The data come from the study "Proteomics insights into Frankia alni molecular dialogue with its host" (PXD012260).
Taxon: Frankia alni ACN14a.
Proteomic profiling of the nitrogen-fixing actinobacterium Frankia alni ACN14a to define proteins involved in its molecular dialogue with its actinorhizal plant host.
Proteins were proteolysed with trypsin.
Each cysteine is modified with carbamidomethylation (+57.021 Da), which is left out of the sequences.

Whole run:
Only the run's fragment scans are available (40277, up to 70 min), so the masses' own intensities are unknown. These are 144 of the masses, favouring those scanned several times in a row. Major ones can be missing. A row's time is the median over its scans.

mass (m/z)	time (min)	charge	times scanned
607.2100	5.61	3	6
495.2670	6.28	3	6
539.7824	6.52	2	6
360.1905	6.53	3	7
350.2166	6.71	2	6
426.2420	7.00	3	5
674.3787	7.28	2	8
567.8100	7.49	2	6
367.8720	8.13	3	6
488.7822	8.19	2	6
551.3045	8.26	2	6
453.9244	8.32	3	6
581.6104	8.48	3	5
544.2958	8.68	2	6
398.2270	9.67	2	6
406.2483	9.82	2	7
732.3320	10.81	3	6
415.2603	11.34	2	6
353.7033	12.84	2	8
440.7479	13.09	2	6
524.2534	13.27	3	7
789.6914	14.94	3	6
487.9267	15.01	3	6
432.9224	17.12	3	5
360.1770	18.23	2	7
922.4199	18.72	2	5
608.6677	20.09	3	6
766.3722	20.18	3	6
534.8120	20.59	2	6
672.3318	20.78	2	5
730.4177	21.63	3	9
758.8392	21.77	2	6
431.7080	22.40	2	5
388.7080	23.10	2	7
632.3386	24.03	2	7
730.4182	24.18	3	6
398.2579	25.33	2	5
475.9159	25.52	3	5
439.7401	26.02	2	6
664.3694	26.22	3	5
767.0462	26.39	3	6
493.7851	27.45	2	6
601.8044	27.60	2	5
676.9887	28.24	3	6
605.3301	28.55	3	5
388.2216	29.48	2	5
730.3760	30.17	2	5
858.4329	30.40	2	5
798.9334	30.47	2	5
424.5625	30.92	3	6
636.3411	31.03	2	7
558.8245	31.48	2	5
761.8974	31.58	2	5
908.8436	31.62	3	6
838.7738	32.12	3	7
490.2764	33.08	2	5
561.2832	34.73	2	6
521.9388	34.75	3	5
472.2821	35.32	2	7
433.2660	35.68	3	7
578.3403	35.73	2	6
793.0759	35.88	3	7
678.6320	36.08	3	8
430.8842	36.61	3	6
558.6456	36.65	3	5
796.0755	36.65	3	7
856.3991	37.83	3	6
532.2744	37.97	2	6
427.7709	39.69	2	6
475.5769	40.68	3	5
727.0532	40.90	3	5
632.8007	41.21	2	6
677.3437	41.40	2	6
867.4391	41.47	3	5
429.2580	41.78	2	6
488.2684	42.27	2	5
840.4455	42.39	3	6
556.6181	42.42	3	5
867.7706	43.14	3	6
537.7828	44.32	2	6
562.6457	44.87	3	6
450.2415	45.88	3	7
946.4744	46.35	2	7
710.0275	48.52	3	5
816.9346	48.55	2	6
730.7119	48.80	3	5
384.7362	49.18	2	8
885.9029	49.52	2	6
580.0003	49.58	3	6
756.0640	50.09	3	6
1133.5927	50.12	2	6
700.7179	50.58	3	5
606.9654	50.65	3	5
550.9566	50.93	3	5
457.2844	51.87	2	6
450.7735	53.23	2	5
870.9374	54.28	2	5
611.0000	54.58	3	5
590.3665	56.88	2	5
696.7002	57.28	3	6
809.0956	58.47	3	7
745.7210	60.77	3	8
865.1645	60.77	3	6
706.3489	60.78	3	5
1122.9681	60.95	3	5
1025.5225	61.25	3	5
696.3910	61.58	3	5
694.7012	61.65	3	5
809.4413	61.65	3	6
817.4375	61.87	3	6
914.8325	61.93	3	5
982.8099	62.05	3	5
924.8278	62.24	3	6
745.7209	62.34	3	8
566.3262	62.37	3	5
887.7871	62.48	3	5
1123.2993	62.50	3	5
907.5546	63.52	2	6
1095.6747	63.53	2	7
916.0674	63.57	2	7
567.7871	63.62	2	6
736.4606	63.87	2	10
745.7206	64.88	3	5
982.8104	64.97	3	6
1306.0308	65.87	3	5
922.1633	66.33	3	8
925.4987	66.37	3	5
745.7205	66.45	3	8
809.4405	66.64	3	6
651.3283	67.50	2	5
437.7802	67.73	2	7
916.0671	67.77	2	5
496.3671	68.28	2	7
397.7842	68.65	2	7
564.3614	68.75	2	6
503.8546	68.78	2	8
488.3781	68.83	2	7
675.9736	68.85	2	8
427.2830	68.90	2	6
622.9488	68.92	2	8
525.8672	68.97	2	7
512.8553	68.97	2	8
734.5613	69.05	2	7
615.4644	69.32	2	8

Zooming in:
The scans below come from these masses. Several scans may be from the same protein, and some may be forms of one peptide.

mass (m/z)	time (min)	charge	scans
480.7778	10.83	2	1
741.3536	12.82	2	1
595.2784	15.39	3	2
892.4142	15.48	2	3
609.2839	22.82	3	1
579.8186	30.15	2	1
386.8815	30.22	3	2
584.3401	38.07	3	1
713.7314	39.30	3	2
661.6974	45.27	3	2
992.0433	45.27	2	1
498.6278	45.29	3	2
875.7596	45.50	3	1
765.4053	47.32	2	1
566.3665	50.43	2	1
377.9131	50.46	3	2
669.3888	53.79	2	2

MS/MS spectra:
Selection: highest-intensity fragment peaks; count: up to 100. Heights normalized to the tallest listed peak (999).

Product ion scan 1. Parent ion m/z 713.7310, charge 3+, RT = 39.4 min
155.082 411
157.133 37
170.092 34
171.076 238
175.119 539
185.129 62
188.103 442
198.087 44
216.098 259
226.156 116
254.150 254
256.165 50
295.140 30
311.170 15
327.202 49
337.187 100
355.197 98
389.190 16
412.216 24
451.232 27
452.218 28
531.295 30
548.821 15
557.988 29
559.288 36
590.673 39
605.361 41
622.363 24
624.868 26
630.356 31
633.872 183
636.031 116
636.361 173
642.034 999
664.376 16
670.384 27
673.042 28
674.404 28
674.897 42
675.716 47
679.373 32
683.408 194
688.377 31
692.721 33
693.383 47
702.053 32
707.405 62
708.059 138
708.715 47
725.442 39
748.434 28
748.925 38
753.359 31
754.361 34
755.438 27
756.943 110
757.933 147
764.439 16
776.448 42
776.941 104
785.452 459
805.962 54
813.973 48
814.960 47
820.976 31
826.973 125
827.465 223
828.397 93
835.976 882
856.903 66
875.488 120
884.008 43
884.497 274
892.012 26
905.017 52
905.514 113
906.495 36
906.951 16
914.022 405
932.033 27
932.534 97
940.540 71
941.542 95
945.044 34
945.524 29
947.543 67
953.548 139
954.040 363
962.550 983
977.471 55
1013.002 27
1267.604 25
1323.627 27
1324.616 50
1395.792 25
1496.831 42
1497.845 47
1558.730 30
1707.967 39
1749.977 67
Top hit: NTPGVTGFVGLTNRPSPLRR
Est. probability: 99%
Protein: Transcription termination/antitermination protein NusG (nusG, Q0RRT7)
Fragment annotation: 155.082 is int. PG, 175.119 is y1, 188.103 is a2, 198.087 is b2-H2O, 216.098 is b2, 254.150 is int. PGV, 295.140 is b3-H2O, 355.197 is int. TPGV, 412.216 is int. PGVTG, 451.232 is b5-H2O, 452.218 is b5-NH3, 548.821 is y9++, 559.288 is int. PGVTGF, 605.361 is y10++, 624.868 is y11-H2O++, 633.872 is y11++, 642.034 is y18+++, 674.404 is y12-H2O++, 674.897 is y12-NH3++, 675.716 is y19+++, 683.408 is y12++, 708.059 is prec-NH3+++, 725.442 is y6, 748.434 is y13-NH3++, 756.943 is y13++, 776.448 is y14-H2O++, 776.941 is y14-NH3++, 785.452 is y14++, 826.973 is y15-H2O++, 827.465 is y15-NH3++, 835.976 is y15++, 905.017 is y17-H2O++, 905.514 is y17-NH3++, 914.022 is y17++, 953.548 is y18-H2O++, 954.040 is y18-NH3++, 962.550 is y18++

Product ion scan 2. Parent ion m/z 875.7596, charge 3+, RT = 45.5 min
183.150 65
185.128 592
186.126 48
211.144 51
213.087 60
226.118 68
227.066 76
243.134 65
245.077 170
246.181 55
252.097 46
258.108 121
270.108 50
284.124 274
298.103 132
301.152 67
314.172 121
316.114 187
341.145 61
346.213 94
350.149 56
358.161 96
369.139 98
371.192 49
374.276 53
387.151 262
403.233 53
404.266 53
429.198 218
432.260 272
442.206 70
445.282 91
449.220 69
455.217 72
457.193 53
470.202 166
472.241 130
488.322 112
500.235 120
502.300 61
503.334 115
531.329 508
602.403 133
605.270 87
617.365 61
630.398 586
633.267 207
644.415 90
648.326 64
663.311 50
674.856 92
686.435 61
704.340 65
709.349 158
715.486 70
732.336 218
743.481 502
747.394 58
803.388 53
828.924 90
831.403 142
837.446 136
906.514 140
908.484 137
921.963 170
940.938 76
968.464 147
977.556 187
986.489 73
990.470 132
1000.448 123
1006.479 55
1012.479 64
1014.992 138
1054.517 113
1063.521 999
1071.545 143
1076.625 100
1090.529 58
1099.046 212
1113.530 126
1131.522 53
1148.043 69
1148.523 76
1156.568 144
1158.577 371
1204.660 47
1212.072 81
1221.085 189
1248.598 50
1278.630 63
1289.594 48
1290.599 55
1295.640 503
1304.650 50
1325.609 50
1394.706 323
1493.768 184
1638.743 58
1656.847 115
Top hit: AIEDAPGEWYVVHSYAGYENKVK
Est. probability: 99%
Protein: Transcription termination/antitermination protein NusG (nusG, Q0RRT7)
Fragment annotation: 185.128 is b2, 226.118 is int. APG, 227.066 is int. ED-H2O, 243.134 is int. IE, 245.077 is int. ED, 246.181 is y2, 284.124 is int. DAP, 298.103 is int. EDA-H2O, 314.172 is b3, 316.114 is int. EDA, 341.145 is int. DAPG, 350.149 is int. WY, 358.161 is int. IED, 374.276 is y3, 429.198 is b4, 449.220 is int. WYV, 470.202 is int. PGEW, 472.241 is a5, 488.322 is y4, 500.235 is b5, 617.365 is y5, 633.267 is int. PGEWY, 648.326 is y11++, 732.336 is int. PGEWYV, 747.394 is y13++, 828.924 is y14++, 837.446 is y7, 908.484 is y8, 921.963 is y15++, 986.489 is y16++, 1006.479 is y17-NH3++, 1014.992 is y17++, 1054.517 is y9-NH3, 1063.521 is y18++, 1071.545 is y9, 1090.529 is y19-NH3++, 1099.046 is y19++, 1148.043 is y20-NH3++, 1158.577 is y10, 1212.072 is y21-H2O++, 1221.085 is y21++, 1295.640 is y11, 1394.706 is y12, 1493.768 is y13, 1656.847 is y14

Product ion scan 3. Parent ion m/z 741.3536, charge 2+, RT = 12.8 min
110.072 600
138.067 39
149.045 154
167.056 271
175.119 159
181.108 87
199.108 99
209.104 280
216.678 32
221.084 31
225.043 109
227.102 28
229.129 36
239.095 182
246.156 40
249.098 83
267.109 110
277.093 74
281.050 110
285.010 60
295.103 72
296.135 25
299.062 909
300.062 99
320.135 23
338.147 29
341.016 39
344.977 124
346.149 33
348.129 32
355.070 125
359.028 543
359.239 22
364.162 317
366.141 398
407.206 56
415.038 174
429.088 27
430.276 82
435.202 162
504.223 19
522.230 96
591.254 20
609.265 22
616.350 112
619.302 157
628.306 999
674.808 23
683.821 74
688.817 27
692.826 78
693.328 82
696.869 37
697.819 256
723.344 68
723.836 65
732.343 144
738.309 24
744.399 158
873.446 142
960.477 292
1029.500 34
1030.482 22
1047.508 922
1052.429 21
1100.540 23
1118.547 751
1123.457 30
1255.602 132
Top hit: PEHASSEQGEALAR
Est. probability: 99%
Protein: Transcription termination/antitermination protein NusG (nusG, Q0RRT7)
Fragment annotation: 110.072 is H immonium, 175.119 is y1, 181.108 is int. HA-CO, 199.108 is a2, 209.104 is int. HA, 227.102 is b2, 229.129 is y2-NH3, 246.156 is y2, 249.098 is int. EH-H2O, 267.109 is int. EH, 296.135 is int. HAS, 320.135 is int. EHA-H2O, 338.147 is int. EHA, 346.149 is b3-H2O, 359.239 is y3, 364.162 is b3, 407.206 is a4, 430.276 is y4, 435.202 is b4, 504.223 is b5-H2O, 522.230 is b5, 591.254 is b6-H2O, 609.265 is b6, 616.350 is y6, 619.302 is y12-H2O++, 628.306 is y12++, 683.821 is y13-H2O++, 692.826 is y13++, 693.328 is y13++ isotope, 732.343 is prec-H2O++, 738.309 is b7, 744.399 is y7, 873.446 is y8, 960.477 is y9, 1029.500 is y10-H2O, 1030.482 is y10-NH3, 1047.508 is y10, 1052.429 is b10, 1100.540 is y11-H2O, 1118.547 is y11, 1123.457 is b11, 1255.602 is y12

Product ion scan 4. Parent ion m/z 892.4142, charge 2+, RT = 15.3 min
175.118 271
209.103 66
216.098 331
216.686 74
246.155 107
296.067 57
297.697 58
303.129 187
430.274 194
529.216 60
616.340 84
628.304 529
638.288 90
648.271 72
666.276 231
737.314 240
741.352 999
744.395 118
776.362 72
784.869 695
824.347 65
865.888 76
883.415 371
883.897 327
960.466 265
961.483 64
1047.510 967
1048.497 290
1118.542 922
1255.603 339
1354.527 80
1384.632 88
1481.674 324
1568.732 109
Against scan 3, the neutral mass is about 302.12 Da heavier. The peaks in common include scan 3's y4, y6, y7, y9, y10, y11, y12 and y12++. Moved by the same mass: scan 3's b2 to 529.216 (b5 here), b3 to 666.276 (b6 here), b4 to 737.314 (b7 here), b5 to 824.347 (b8 here), b10 to 1354.527 (b13 here).
Top hit: SQSPEHASSEQGEALAR
Est. probability: 99%
Protein: Transcription termination/antitermination protein NusG (nusG, Q0RRT7)
Fragment annotation: 175.118 is y1, 209.103 is int. HA, 216.098 is b2, 246.155 is y2, 303.129 is b3, 430.274 is y4, 529.216 is b5, 616.340 is y6, 628.304 is y12++, 638.288 is a6, 648.271 is b6-H2O, 666.276 is b6, 737.314 is b7, 741.352 is y14++, 744.395 is y7, 776.362 is y15-NH3++, 784.869 is y15++, 824.347 is b8, 883.415 is prec-H2O++, 883.897 is prec-NH3++, 960.466 is y9, 1047.510 is y10, 1118.542 is y11, 1255.603 is y12, 1354.527 is b13, 1384.632 is y13, 1481.674 is y14, 1568.732 is y15

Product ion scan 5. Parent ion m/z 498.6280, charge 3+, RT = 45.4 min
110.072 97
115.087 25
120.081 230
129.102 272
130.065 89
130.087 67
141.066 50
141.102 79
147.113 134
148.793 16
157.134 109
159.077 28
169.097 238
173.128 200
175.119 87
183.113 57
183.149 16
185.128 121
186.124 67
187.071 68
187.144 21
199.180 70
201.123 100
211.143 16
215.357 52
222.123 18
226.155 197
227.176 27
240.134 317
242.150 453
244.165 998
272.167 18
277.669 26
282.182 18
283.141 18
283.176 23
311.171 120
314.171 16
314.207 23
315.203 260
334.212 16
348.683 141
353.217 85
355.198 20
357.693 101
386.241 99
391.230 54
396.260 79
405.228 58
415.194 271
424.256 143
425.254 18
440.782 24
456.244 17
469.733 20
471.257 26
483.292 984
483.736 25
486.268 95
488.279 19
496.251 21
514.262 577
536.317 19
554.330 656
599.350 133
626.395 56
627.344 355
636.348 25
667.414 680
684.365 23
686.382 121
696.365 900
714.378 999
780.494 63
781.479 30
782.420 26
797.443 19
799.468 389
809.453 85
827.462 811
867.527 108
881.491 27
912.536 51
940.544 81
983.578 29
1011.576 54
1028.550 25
Top hit: REEVLSILAPAAPK
Est. probability: 99%
Protein: Transcription termination/antitermination protein NusG (nusG, Q0RRT7)
Fragment annotation: 129.102 is y1-H2O, 130.087 is y1-NH3, 141.102 is int. AP-CO, 147.113 is y1, 157.134 is int. LA-CO, 169.097 is int. AP, 173.128 is int. LS-CO, 183.113 is int. LS-H2O, 185.128 is int. LA, 199.180 is int. IL-CO, 201.123 is int. LS, 226.155 is y2-H2O, 227.176 is int. IL, 240.134 is int. APA, 242.150 is y5++, 244.165 is y2, 277.669 is y6++, 282.182 is int. LAP, 311.171 is int. APAA, 314.207 is int. LSI, 315.203 is y3, 334.212 is y7++, 353.217 is int. LAPA, 357.693 is b6++, 386.241 is y4, 405.228 is b7-H2O++, 415.194 is b3, 483.292 is y5, 486.268 is a4, 496.251 is b4-H2O, 514.262 is b4, 554.330 is y6, 599.350 is a5, 627.344 is b5, 667.414 is y7, 686.382 is a6, 696.365 is b6-H2O, 714.378 is b6, 780.494 is y8, 799.468 is a7, 809.453 is b7-H2O, 827.462 is b7, 867.527 is y9, 940.544 is b8, 1011.576 is b9

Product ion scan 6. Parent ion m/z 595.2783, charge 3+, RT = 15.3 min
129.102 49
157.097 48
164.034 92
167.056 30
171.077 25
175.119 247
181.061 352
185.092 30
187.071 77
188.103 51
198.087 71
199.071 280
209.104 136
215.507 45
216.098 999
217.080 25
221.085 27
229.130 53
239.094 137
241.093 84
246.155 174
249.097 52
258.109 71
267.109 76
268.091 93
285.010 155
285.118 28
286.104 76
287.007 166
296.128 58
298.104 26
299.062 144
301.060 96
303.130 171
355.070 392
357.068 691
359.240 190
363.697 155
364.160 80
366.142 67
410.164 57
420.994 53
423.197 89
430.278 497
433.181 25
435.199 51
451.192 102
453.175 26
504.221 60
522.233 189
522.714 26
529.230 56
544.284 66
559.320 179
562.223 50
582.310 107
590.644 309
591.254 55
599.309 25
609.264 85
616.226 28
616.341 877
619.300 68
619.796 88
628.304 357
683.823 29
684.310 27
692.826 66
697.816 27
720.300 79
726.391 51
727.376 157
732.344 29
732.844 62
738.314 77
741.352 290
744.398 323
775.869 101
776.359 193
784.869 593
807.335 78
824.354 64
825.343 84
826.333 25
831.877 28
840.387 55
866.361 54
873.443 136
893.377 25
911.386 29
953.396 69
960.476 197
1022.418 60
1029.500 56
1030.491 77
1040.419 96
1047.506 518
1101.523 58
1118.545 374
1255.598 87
Same neutral mass as scan 4, at another charge and at about the same time. Recurring here: that scan's y7, y9, y10, y11, y12, y12++, y14++ and y15++.
Top hit: SQSPEHASSEQGEALAR
Est. probability: 99%
Protein: Transcription termination/antitermination protein NusG (nusG, Q0RRT7)
Fragment annotation: 157.097 is int. SP-CO, 175.119 is y1, 185.092 is int. SP, 187.071 is int. GE, 188.103 is a2, 198.087 is b2-H2O, 199.071 is b2-NH3, 209.104 is int. HA, 216.098 is b2, 217.080 is int. SE, 229.130 is y2-NH3, 246.155 is y2, 249.097 is int. EH-H2O, 258.109 is int. EQ, 267.109 is int. EH, 285.118 is b3-H2O, 286.104 is b3-NH3, 303.130 is b3, 359.240 is y3, 363.697 is y7-H2O++, 364.160 is int. PEH, 430.278 is y4, 435.199 is int. PEHA, 451.192 is int. SPEH, 522.233 is int. PEHAS, 529.230 is b5, 559.320 is y5, 599.309 is y6-NH3, 609.264 is int. PEHASS, 616.341 is y6, 619.300 is y12-H2O++, 619.796 is y12-NH3++, 628.304 is y12++, 683.823 is y13-H2O++, 684.310 is y13-NH3++, 692.826 is y13++, 720.300 is b7-NH3, 726.391 is y7-H2O, 727.376 is y7-NH3, 732.344 is y14-H2O++, 732.844 is y14-NH3++, 741.352 is y14++, 744.398 is y7, 775.869 is y15-H2O++, 776.359 is y15-NH3++, 784.869 is y15++, 824.354 is b8, 840.387 is y16-NH3++, 873.443 is y8, 893.377 is b9-H2O, 911.386 is b9, 960.476 is y9, 1022.418 is b10-H2O, 1029.500 is y10-H2O, 1040.419 is b10, 1047.506 is y10, 1101.523 is y11-NH3, 1118.545 is y11, 1255.598 is y12

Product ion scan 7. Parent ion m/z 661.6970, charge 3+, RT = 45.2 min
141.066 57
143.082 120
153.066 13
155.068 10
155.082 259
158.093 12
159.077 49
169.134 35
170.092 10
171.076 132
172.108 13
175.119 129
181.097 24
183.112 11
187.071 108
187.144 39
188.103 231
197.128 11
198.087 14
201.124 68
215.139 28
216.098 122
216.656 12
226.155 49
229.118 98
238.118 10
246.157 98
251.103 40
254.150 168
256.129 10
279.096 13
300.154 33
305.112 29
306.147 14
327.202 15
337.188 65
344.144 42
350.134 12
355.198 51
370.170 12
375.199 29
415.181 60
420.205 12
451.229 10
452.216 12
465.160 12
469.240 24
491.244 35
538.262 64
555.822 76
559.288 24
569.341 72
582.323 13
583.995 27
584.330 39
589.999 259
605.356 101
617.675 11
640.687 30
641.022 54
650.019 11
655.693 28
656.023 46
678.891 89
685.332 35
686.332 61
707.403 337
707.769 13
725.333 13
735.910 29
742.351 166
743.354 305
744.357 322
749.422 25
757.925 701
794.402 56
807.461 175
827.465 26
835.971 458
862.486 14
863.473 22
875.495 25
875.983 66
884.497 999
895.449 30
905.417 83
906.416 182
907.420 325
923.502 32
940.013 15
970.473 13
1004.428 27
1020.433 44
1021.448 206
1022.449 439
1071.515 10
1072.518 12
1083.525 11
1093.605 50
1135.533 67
Against scan 1, the neutral mass is about 156.10 Da lighter. Recurring here: that scan's b2 and y1. Moved by the same mass, divided by the ion's charge: scan 1's y6 to 569.341 (y5 here), y11++ to 555.822 (y10++ here), y12++ to 605.356 (y11++ here), y13++ to 678.891 (y12++ here), y14++ to 707.403 (y13++ here).
Top hit: NTPGVTGFVGLTNRPSPLR
Est. probability: 99%
Protein: Transcription termination/antitermination protein NusG (nusG, Q0RRT7)
Fragment annotation: 141.066 is int. TG-H2O, 155.082 is int. PG, 158.093 is y1-NH3, 159.077 is int. TG, 175.119 is y1, 183.112 is int. VT-H2O, 187.144 is int. LT-CO, 188.103 is a2, 197.128 is int. LT-H2O, 198.087 is b2-H2O, 201.124 is int. VT, 215.139 is int. LT, 216.098 is b2, 238.118 is int. TPG-H2O, 254.150 is int. PGV, 256.129 is int. TPG, 306.147 is int. TGF, 355.198 is int. TPGV, 370.170 is b4, 451.229 is b5-H2O, 452.216 is b5-NH3, 469.240 is b5, 555.822 is y10++, 559.288 is int. PGVTGF, 569.341 is y5, 589.999 is y17+++, 605.356 is y11++, 655.693 is prec-H2O+++, 656.023 is prec-NH3+++, 678.891 is y12++, 707.403 is y13++, 757.925 is y14++, 807.461 is y15++, 827.465 is y16-NH3++, 835.971 is y16++, 875.495 is y17-H2O++, 875.983 is y17-NH3++, 884.497 is y17++, 923.502 is y8-NH3, 1093.605 is y10-NH3
Likely interfering peptide: ADIDYGFYEAR [z=2] - 187.071 is b2, 246.157 is y2, 300.154 is b3, 375.199 is y3, 415.181 is b4, 538.262 is y4, 685.332 is y5, 742.351 is y6, 905.417 is y7

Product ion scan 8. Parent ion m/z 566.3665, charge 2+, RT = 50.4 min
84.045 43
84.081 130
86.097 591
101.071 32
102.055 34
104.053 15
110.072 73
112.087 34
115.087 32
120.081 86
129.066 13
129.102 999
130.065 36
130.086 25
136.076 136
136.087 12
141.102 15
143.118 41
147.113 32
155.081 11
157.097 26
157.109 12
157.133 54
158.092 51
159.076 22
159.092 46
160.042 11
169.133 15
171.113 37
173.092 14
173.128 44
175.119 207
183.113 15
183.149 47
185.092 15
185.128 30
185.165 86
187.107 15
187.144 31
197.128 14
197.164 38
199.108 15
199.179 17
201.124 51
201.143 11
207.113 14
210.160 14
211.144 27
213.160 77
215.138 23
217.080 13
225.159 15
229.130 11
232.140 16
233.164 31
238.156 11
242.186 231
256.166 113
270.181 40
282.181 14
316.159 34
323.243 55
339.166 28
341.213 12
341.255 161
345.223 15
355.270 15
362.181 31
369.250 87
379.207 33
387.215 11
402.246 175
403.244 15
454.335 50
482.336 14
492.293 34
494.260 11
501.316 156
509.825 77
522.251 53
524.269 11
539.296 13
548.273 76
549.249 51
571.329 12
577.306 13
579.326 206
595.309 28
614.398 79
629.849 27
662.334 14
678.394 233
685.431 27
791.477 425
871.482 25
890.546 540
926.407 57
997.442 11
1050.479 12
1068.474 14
Top hit: LKVLVSIFGR
Est. probability: 99%
Protein: Transcription termination/antitermination protein NusG (nusG, Q0RRT7)
Fragment annotation: 84.081 is K-NH3 immonium, 86.097 is L/I immonium, 112.087 is R-NH3 immonium, 120.081 is F immonium, 157.109 is y1-H2O, 158.092 is y1-NH3, 173.128 is int. SI-CO, 175.119 is y1, 183.113 is int. SI-H2O, 185.165 is int. VL-CO, 187.107 is int. VS, 201.124 is int. SI, 213.160 is int. VL, 225.159 is b2-NH3, 232.140 is y2, 242.186 is b2, 323.243 is b3-H2O, 341.255 is b3, 362.181 is y3-NH3, 379.207 is y3, 454.335 is b4, 492.293 is y4, 501.316 is y9-NH3++, 509.825 is y9++, 579.326 is y5, 678.394 is y6, 791.477 is y7, 890.546 is y8

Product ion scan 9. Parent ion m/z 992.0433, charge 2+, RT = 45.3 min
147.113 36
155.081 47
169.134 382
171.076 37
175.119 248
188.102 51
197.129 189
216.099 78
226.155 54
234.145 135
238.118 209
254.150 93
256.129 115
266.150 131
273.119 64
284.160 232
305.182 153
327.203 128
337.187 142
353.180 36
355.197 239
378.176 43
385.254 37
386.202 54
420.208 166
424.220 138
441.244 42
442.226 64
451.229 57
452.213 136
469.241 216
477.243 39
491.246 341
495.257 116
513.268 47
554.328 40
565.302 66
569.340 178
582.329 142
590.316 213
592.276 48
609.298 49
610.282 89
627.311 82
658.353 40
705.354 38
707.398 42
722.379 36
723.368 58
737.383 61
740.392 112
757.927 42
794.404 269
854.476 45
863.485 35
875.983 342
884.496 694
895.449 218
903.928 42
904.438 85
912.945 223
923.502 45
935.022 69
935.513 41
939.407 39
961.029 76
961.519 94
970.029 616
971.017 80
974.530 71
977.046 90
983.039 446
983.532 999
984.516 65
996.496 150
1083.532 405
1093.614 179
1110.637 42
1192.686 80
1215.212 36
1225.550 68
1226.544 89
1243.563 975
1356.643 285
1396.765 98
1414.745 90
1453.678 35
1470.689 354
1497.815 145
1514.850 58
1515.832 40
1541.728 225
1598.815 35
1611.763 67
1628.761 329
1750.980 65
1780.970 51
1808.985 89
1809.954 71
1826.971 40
Same neutral mass as scan 7, in a different charge state and at about the same time. Recurring here: that scan's b2, b5, y1, y5, y13++, y14++ and y17++.
Top hit: NTPGVTGFVGLTNRPSPLR
Est. probability: 99%
Protein: Transcription termination/antitermination protein NusG (nusG, Q0RRT7)
Fragment annotation: 175.119 is y1, 188.102 is a2, 216.099 is b2, 238.118 is int. TPG-H2O, 254.150 is int. PGV, 256.129 is int. TPG, 355.197 is int. TPGV, 385.254 is y3, 386.202 is int. GLTN, 441.244 is a5, 451.229 is b5-H2O, 452.213 is b5-NH3, 469.241 is b5, 569.340 is y5, 609.298 is b7-H2O, 610.282 is b7-NH3, 627.311 is b7, 707.398 is y13++, 757.927 is y14++, 875.983 is y17-NH3++, 884.496 is y17++, 923.502 is y8-NH3, 935.022 is y18++, 983.039 is prec-H2O++, 983.532 is prec-NH3++, 1093.614 is y10-NH3, 1110.637 is y10, 1192.686 is y11-NH3, 1396.765 is y13-NH3, 1414.745 is b14, 1497.815 is y14-NH3, 1514.850 is y14, 1598.815 is b16

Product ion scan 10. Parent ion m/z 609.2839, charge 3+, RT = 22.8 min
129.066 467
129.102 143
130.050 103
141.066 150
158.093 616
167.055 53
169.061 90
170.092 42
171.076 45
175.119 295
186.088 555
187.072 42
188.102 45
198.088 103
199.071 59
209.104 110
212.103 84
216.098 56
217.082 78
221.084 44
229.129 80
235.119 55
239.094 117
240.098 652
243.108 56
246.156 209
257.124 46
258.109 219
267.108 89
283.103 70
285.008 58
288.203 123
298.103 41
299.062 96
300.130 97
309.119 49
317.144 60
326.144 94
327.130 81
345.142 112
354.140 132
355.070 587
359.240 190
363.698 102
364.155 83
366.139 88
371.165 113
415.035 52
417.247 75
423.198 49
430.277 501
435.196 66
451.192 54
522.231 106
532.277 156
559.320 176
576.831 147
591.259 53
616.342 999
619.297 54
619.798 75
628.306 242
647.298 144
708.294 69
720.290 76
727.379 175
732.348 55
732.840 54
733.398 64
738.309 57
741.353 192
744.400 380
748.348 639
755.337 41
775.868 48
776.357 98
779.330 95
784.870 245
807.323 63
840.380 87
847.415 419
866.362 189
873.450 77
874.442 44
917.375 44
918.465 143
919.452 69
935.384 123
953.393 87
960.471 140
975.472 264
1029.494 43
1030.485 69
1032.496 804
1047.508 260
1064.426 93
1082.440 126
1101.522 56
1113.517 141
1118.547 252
Against scan 4, the neutral mass is about 42.02 Da heavier. Shared peaks include scan 4's y6, y7, y9, y10, y11, y12++, y14++ and y15++. Shifted by that mass: that scan's b2 to 258.109, b3 to 345.142, b6 to 708.294, b7 to 779.330, b8 to 866.362.
Top hit: [Acetyl]-SQSPEHASSEQGEALAR
Est. probability: 99%
Protein: Transcription termination/antitermination protein NusG (nusG, Q0RRT7)
Fragment annotation: 130.050 is b1, 158.093 is y1-NH3, 169.061 is int. GE-H2O, 175.119 is y1, 187.072 is int. GE, 188.102 is int. QS-CO, 198.088 is int. QS-H2O, 199.071 is int. SE-H2O, 209.104 is int. HA, 216.098 is int. QS, 217.082 is int. SE, 229.129 is y2-NH3, 240.098 is b2-H2O, 246.156 is y2, 258.109 is b2, 267.108 is int. EH, 317.144 is a3, 327.130 is b3-H2O, 345.142 is b3, 359.240 is y3, 363.698 is y7-H2O++, 430.277 is y4, 435.196 is int. PEHA, 451.192 is int. SPEH, 522.231 is int. PEHAS, 559.320 is y5, 616.342 is y6, 619.297 is y12-H2O++, 619.798 is y12-NH3++, 628.306 is y12++, 708.294 is b6, 727.379 is y7-NH3, 732.348 is y14-H2O++, 732.840 is y14-NH3++, 741.353 is y14++, 744.400 is y7, 775.868 is y15-H2O++, 776.357 is y15-NH3++, 779.330 is b7, 784.870 is y15++, 840.380 is y16-NH3++, 866.362 is b8, 873.450 is y8, 935.384 is b9-H2O, 953.393 is b9, 960.471 is y9, 1029.494 is y10-H2O, 1030.485 is y10-NH3, 1047.508 is y10, 1064.426 is b10-H2O, 1082.440 is b10, 1101.522 is y11-NH3, 1118.547 is y11
Likely interfering peptide: NAGGAVTDDEIR [z=2] - 186.088 is b2, 243.108 is b3, 288.203 is y2, 300.130 is b4, 371.165 is b5, 417.247 is y3, 532.277 is y4, 647.298 is y5, 748.348 is y6, 847.415 is y7, 975.472 is y9, 1032.496 is y10

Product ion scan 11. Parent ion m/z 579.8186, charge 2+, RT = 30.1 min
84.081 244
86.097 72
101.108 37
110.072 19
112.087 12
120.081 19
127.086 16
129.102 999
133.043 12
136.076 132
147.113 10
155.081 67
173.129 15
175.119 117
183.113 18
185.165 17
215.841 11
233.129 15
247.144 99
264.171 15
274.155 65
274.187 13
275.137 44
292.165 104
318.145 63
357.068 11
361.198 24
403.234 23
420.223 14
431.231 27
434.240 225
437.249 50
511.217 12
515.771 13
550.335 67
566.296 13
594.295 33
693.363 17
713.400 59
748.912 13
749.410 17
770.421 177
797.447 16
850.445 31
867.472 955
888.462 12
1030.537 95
Top hit: KYPGYIYVR
Est. probability: 99%
Protein: Transcription termination/antitermination protein NusG (nusG, Q0RRT7)
Fragment annotation: 84.081 is K-NH3 immonium, 86.097 is L/I immonium, 101.108 is a1, 112.087 is R-NH3 immonium, 127.086 is int. PG-CO, 136.076 is Y immonium, 155.081 is int. PG, 175.119 is y1, 264.171 is a2, 274.155 is b2-H2O, 274.187 is y2, 275.137 is b2-NH3, 292.165 is b2, 318.145 is int. YPG, 420.223 is y3-NH3, 431.231 is int. PGYI, 434.240 is y7++, 437.249 is y3, 515.771 is y8++, 550.335 is y4, 594.295 is int. PGYIY, 693.363 is int. PGYIYV, 713.400 is y5, 770.421 is y6, 850.445 is y7-NH3, 867.472 is y7, 1030.537 is y8

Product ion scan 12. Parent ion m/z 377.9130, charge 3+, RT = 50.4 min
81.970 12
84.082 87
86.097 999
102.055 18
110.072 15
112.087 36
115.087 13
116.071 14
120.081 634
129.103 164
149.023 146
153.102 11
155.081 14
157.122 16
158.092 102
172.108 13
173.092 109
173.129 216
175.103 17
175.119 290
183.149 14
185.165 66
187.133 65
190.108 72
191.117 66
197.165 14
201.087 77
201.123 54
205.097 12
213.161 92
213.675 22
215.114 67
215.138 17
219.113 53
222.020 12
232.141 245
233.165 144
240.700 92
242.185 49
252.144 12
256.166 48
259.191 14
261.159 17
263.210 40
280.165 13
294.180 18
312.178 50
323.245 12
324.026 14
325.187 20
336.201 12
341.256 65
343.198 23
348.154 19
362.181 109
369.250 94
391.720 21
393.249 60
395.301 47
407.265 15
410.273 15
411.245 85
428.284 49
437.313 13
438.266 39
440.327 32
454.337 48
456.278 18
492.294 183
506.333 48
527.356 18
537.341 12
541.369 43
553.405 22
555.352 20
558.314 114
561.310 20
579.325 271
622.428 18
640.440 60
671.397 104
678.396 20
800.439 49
Same neutral mass as scan 8, in a different charge state and at about the same time. The peaks in common include that scan's b2, b3, b4, y1, y2, y4, y5 and y6.
Top hit: LKVLVSIFGR
Est. probability: 99%
Protein: Transcription termination/antitermination protein NusG (nusG, Q0RRT7)
Fragment annotation: 84.082 is K-NH3 immonium, 86.097 is L/I immonium, 112.087 is R-NH3 immonium, 120.081 is F immonium, 158.092 is y1-NH3, 173.129 is int. SI-CO, 175.119 is y1, 185.165 is int. VL-CO, 190.108 is y3++, 201.123 is int. SI, 205.097 is int. FG, 213.161 is int. VL, 215.114 is y2-NH3, 232.141 is y2, 233.165 is int. IF-CO, 242.185 is b2, 261.159 is int. IF, 323.245 is b3-H2O, 341.256 is b3, 362.181 is y3-NH3, 437.313 is b4-NH3, 440.327 is int. KVLV, 454.337 is b4, 492.294 is y4, 553.405 is b5, 561.310 is y5-H2O, 579.325 is y5, 622.428 is b6-H2O, 640.440 is b6, 678.396 is y6

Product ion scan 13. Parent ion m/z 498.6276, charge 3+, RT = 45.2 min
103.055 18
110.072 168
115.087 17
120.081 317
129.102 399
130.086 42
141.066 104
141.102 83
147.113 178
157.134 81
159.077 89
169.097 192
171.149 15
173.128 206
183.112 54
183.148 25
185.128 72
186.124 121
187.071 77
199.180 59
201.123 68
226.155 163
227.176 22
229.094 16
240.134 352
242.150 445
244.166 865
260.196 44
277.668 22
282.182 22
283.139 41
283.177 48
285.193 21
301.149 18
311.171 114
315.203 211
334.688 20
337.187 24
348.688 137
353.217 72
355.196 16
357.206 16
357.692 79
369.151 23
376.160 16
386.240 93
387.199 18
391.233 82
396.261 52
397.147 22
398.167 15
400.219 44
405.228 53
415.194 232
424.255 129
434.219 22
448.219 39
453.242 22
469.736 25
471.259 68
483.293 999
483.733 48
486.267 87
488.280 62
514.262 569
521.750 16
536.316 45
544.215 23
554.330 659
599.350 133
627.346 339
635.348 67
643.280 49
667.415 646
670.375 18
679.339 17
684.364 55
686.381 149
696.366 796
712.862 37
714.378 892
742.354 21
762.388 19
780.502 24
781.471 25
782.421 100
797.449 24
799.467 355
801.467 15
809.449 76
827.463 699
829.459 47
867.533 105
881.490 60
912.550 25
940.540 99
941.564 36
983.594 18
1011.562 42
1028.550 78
The same precursor as scan 5 and at about the same time. The peaks in common include that scan's y4, y5, y5++, y6, y6++, y7, y8 and y9.
Top hit: REEVLSILAPAAPK
Est. probability: 99%
Protein: Transcription termination/antitermination protein NusG (nusG, Q0RRT7)
Fragment annotation: 129.102 is y1-H2O, 130.086 is y1-NH3, 141.102 is int. AP-CO, 147.113 is y1, 157.134 is int. LA-CO, 169.097 is int. AP, 173.128 is int. LS-CO, 183.112 is int. LS-H2O, 185.128 is int. LA, 199.180 is int. IL-CO, 201.123 is int. LS, 226.155 is y2-H2O, 227.176 is int. IL, 240.134 is int. APA, 242.150 is y5++, 244.166 is y2, 277.668 is y6++, 282.182 is int. LAP, 311.171 is int. APAA, 315.203 is y3, 337.187 is int. PAAP, 348.688 is b6-H2O++, 353.217 is int. LAPA, 357.692 is b6++, 386.240 is y4, 387.199 is a3, 398.167 is b3-NH3, 405.228 is b7-H2O++, 415.194 is b3, 483.293 is y5, 486.267 is a4, 514.262 is b4, 554.330 is y6, 599.350 is a5, 627.346 is b5, 667.415 is y7, 686.381 is a6, 696.366 is b6-H2O, 714.378 is b6, 780.502 is y8, 799.467 is a7, 809.449 is b7-H2O, 827.463 is b7, 867.533 is y9, 912.550 is a8, 940.540 is b8

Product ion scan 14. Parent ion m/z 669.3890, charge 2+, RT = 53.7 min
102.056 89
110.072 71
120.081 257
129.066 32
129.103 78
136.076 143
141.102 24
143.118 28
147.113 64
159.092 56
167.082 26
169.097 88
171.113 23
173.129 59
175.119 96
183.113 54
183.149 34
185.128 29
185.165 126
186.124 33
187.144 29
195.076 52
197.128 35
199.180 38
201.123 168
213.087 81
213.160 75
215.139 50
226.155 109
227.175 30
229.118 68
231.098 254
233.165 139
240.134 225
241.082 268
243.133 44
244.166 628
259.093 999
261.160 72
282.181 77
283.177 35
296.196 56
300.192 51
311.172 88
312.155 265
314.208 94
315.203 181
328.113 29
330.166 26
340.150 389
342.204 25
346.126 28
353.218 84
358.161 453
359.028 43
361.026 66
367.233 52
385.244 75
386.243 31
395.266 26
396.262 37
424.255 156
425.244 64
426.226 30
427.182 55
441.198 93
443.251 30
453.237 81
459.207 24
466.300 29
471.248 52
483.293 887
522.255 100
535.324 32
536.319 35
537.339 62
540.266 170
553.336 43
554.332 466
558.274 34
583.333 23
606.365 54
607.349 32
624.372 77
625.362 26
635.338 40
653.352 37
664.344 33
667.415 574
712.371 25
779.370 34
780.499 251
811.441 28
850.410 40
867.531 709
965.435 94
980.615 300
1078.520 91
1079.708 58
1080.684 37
Compared with scan 13, this peptide measures about 156.10 Da lighter. The peaks in common include scan 13's y2, y3, y4, y5, y6, y7, y8 and y9. Shifted by that mass: scan 13's b3 to 259.093 (b2 here), b4 to 358.161 (b3 here), b5 to 471.248 (b4 here), b6 to 558.274 (b5 here).
Top hit: EEVLSILAPAAPK
Est. probability: 99%
Protein: Transcription termination/antitermination protein NusG (nusG, Q0RRT7)
Fragment annotation: 102.056 is a1, 129.103 is y1-H2O, 141.102 is int. AP-CO, 147.113 is y1, 169.097 is int. AP, 173.129 is int. LS-CO, 183.113 is int. LS-H2O, 185.128 is int. LA, 185.165 is int. VL-CO, 199.180 is int. IL-CO, 201.123 is int. LS, 213.160 is int. VL, 226.155 is y2-H2O, 227.175 is int. IL, 229.118 is int. EV, 231.098 is a2, 240.134 is int. APA, 241.082 is b2-H2O, 244.166 is y2, 259.093 is b2, 282.181 is int. LAP, 296.196 is int. LSI-H2O, 300.192 is int. VLS, 311.172 is int. APAA, 314.208 is int. LSI, 315.203 is y3, 330.166 is a3, 340.150 is b3-H2O, 342.204 is int. EVL, 353.218 is int. LAPA, 358.161 is b3, 385.244 is int. SILA, 386.243 is y4, 395.266 is int. ILAP, 443.251 is a4, 453.237 is b4-H2O, 471.248 is b4, 483.293 is y5, 540.266 is b5-H2O, 554.332 is y6, 558.274 is b5, 653.352 is b6-H2O, 667.415 is y7, 780.499 is y8, 867.531 is y9, 980.615 is y10

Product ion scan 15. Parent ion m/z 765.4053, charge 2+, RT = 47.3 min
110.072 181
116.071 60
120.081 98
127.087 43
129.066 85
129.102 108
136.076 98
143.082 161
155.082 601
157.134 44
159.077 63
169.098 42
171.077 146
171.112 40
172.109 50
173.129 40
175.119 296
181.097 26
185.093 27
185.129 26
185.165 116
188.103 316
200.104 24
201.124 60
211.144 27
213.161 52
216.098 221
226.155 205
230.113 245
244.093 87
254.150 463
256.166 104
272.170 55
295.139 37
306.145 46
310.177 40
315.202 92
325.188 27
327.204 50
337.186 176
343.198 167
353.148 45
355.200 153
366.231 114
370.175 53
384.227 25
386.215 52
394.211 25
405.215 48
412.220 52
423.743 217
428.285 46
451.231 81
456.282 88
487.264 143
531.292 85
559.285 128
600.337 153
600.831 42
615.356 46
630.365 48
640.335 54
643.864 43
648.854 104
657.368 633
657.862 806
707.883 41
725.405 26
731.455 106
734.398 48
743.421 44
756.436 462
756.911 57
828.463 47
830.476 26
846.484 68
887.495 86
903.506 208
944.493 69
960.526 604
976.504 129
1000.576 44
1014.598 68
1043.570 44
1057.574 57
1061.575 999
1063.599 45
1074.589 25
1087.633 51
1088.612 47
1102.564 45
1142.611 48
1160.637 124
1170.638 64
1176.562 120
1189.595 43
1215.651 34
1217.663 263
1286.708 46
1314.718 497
Relative to scan 7, the neutral mass is about 453.27 Da lighter. Shared peaks include scan 7's b2 and b4. Shifted by that mass, divided by the ion's charge: that scan's y5 to 116.071 (y1 here), y14++ to 531.292 (y10++ here), y17++ to 657.862 (y13++ here).
Top hit: NTPGVTGFVGLTNRP
Est. probability: 99%
Protein: Transcription termination/antitermination protein NusG (nusG, Q0RRT7)
Fragment annotation: 116.071 is y1, 120.081 is F immonium, 127.087 is int. PG-CO, 155.082 is int. PG, 159.077 is int. TG, 171.112 is int. GL, 173.129 is int. VT-CO, 188.103 is a2, 201.124 is int. VT, 216.098 is b2, 254.150 is int. PGV, 272.170 is y2, 295.139 is b3-H2O, 306.145 is int. TGF, 353.148 is b4-NH3, 355.200 is int. TPGV, 370.175 is b4, 386.215 is y3, 405.215 is int. VTGF, 412.220 is int. PGVTG, 451.231 is b5-H2O, 487.264 is y4, 531.292 is y10++, 559.285 is int. PGVTGF, 648.854 is y13-H2O++, 657.368 is y6, 657.862 is y13++, 707.883 is b14++, 756.436 is y7, 903.506 is y8, 960.526 is y9, 1061.575 is y10, 1160.637 is y11, 1217.663 is y12, 1314.718 is y13

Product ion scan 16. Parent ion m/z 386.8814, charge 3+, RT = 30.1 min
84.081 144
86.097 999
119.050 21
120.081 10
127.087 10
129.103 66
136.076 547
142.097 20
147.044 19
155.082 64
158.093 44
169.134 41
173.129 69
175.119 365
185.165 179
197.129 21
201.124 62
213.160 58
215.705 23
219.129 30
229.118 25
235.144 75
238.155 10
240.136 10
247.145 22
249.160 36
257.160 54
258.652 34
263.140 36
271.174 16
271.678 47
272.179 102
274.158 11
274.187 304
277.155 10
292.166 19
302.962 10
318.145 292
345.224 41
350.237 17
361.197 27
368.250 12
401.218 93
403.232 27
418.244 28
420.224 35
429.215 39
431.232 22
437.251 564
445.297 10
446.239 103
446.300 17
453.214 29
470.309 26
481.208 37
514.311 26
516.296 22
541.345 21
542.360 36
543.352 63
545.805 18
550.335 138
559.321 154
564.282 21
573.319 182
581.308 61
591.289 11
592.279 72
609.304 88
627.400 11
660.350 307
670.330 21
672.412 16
Same neutral mass as scan 11, at another charge and at about the same time. Recurring here: that scan's b2, y1, y2, y3 and y4.
Top hit: KYPGYIYVR
Est. probability: 99%
Protein: Transcription termination/antitermination protein NusG (nusG, Q0RRT7)
Fragment annotation: 84.081 is K-NH3 immonium, 86.097 is L/I immonium, 127.087 is int. PG-CO, 136.076 is Y immonium, 155.082 is int. PG, 158.093 is y1-NH3, 175.119 is y1, 219.129 is y3++, 235.144 is int. YV-CO, 249.160 is int. YI-CO, 257.160 is y2-NH3, 263.140 is int. YV, 274.158 is b2-H2O, 274.187 is y2, 277.155 is int. YI, 292.166 is b2, 318.145 is int. YPG, 418.244 is a4, 420.224 is y3-NH3, 429.215 is b4-NH3, 431.232 is int. PGYI, 437.251 is y3, 446.239 is b4, 481.208 is int. YPGY, 550.335 is y4, 581.308 is a5, 591.289 is b5-H2O, 592.279 is b5-NH3, 609.304 is b5

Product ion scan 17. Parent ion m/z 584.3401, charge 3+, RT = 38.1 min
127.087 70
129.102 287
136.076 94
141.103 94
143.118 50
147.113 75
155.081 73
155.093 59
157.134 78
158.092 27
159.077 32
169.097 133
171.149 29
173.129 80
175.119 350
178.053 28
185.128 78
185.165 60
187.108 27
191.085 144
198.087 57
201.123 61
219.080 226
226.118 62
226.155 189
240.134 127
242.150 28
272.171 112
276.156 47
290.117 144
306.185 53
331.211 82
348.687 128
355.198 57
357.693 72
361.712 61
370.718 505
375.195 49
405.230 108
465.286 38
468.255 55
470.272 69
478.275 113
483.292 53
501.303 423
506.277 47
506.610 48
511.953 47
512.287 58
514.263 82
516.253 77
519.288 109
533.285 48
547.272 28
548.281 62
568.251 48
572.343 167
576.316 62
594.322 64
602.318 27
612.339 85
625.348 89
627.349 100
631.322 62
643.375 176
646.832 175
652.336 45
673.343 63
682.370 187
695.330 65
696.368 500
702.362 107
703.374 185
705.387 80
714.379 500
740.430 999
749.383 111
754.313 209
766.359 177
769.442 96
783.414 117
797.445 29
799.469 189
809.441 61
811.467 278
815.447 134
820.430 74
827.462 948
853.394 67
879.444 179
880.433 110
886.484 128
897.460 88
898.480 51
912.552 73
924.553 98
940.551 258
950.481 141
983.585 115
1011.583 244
Against scan 5, this peptide measures about 257.14 Da heavier. Shared peaks include scan 5's b4, b5, b6, b6++, b7, b8, b9 and y1. Moved by the same mass, divided by the ion's charge: that scan's y2 to 501.303 (y4 here), y3 to 572.343 (y5 here), y4 to 643.375 (y6 here), y5 to 740.430 (y7 here), y5++ to 370.718 (y7++ here).
Top hit: REEVLSILAPAAPKEK
Est. probability: 99%
Protein: Transcription termination/antitermination protein NusG (nusG, Q0RRT7)
Fragment annotation: 129.102 is y1-H2O, 141.103 is int. AP-CO, 147.113 is y1, 157.134 is int. LA-CO, 169.097 is int. AP, 173.129 is int. LS-CO, 185.128 is int. LA, 201.123 is int. LS, 226.155 is int. PK, 240.134 is int. APA, 242.150 is y4-H2O++, 276.156 is y2, 348.687 is b6-H2O++, 355.198 is int. PKE, 357.693 is b6++, 361.712 is y7-H2O++, 370.718 is y7++, 405.230 is b7-H2O++, 483.292 is y4-H2O, 501.303 is y4, 514.263 is b4, 572.343 is y5, 594.322 is int. PAAPKE, 627.349 is b5, 643.375 is y6, 696.368 is b6-H2O, 714.379 is b6, 740.430 is y7, 799.469 is a7, 811.467 is y8, 827.462 is b7, 912.552 is a8, 924.553 is y9, 940.551 is b8, 983.585 is a9, 1011.583 is b9

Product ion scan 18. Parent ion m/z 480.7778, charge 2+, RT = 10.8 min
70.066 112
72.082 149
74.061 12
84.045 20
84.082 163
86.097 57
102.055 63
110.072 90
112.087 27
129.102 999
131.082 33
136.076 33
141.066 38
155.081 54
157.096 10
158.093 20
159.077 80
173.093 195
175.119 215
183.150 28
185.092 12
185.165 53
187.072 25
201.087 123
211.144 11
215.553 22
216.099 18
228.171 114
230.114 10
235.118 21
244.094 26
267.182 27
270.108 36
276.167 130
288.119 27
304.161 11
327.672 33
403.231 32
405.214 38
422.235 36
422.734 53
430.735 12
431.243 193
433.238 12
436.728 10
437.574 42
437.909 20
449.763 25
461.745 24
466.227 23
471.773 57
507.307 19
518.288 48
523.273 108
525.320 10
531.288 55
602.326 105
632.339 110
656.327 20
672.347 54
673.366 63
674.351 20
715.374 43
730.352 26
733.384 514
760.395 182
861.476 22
Top hit: VKTNLETR
Est. probability: 99%
Protein: Transcription termination/antitermination protein NusG (nusG, Q0RRT7)
Fragment annotation: 72.082 is V immonium, 74.061 is T immonium, 84.045 is E-H2O immonium, 84.082 is K-NH3 immonium, 86.097 is L/I immonium, 102.055 is E immonium, 112.087 is R-NH3 immonium, 158.093 is y1-NH3, 175.119 is y1, 211.144 is b2-NH3, 228.171 is b2, 276.167 is y2, 405.214 is y3, 422.235 is y7-H2O++, 422.734 is y7-NH3++, 431.243 is y7++, 471.773 is prec-H2O++, 518.288 is y4, 632.339 is y5, 715.374 is y6-H2O, 733.384 is y6, 861.476 is y7

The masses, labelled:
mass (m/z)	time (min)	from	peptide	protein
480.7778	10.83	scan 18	VKTNLETR	nusG
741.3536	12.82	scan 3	PEHASSEQGEALAR	nusG
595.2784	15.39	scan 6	SQSPEHASSEQGEALAR	nusG
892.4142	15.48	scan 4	SQSPEHASSEQGEALAR	nusG
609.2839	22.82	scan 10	[Acetyl]-SQSPEHASSEQGEALAR	nusG
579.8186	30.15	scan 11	KYPGYIYVR	nusG
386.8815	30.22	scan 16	KYPGYIYVR	nusG
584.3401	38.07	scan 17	REEVLSILAPAAPKEK	nusG
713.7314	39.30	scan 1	NTPGVTGFVGLTNRPSPLRR	nusG
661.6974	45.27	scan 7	NTPGVTGFVGLTNRPSPLR	nusG
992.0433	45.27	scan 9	NTPGVTGFVGLTNRPSPLR	nusG
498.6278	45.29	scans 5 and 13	REEVLSILAPAAPK	nusG
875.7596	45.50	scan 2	AIEDAPGEWYVVHSYAGYENKVK	nusG
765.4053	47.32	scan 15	NTPGVTGFVGLTNRP	nusG
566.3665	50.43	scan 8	LKVLVSIFGR	nusG
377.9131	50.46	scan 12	LKVLVSIFGR	nusG
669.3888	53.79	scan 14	EEVLSILAPAAPK	nusG

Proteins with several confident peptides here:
- Scans 1, 2, 3, 4, 5, 6, 7, 8, 9, 10, 11, 12, 13, 14, 15, 16, 17 and 18: 12 peptides of Transcription termination/antitermination protein NusG (nusG, Q0RRT7). These scans cover residues 2-18, 110-138, 173-181, 194-228 and 268-277 of its 291 residues.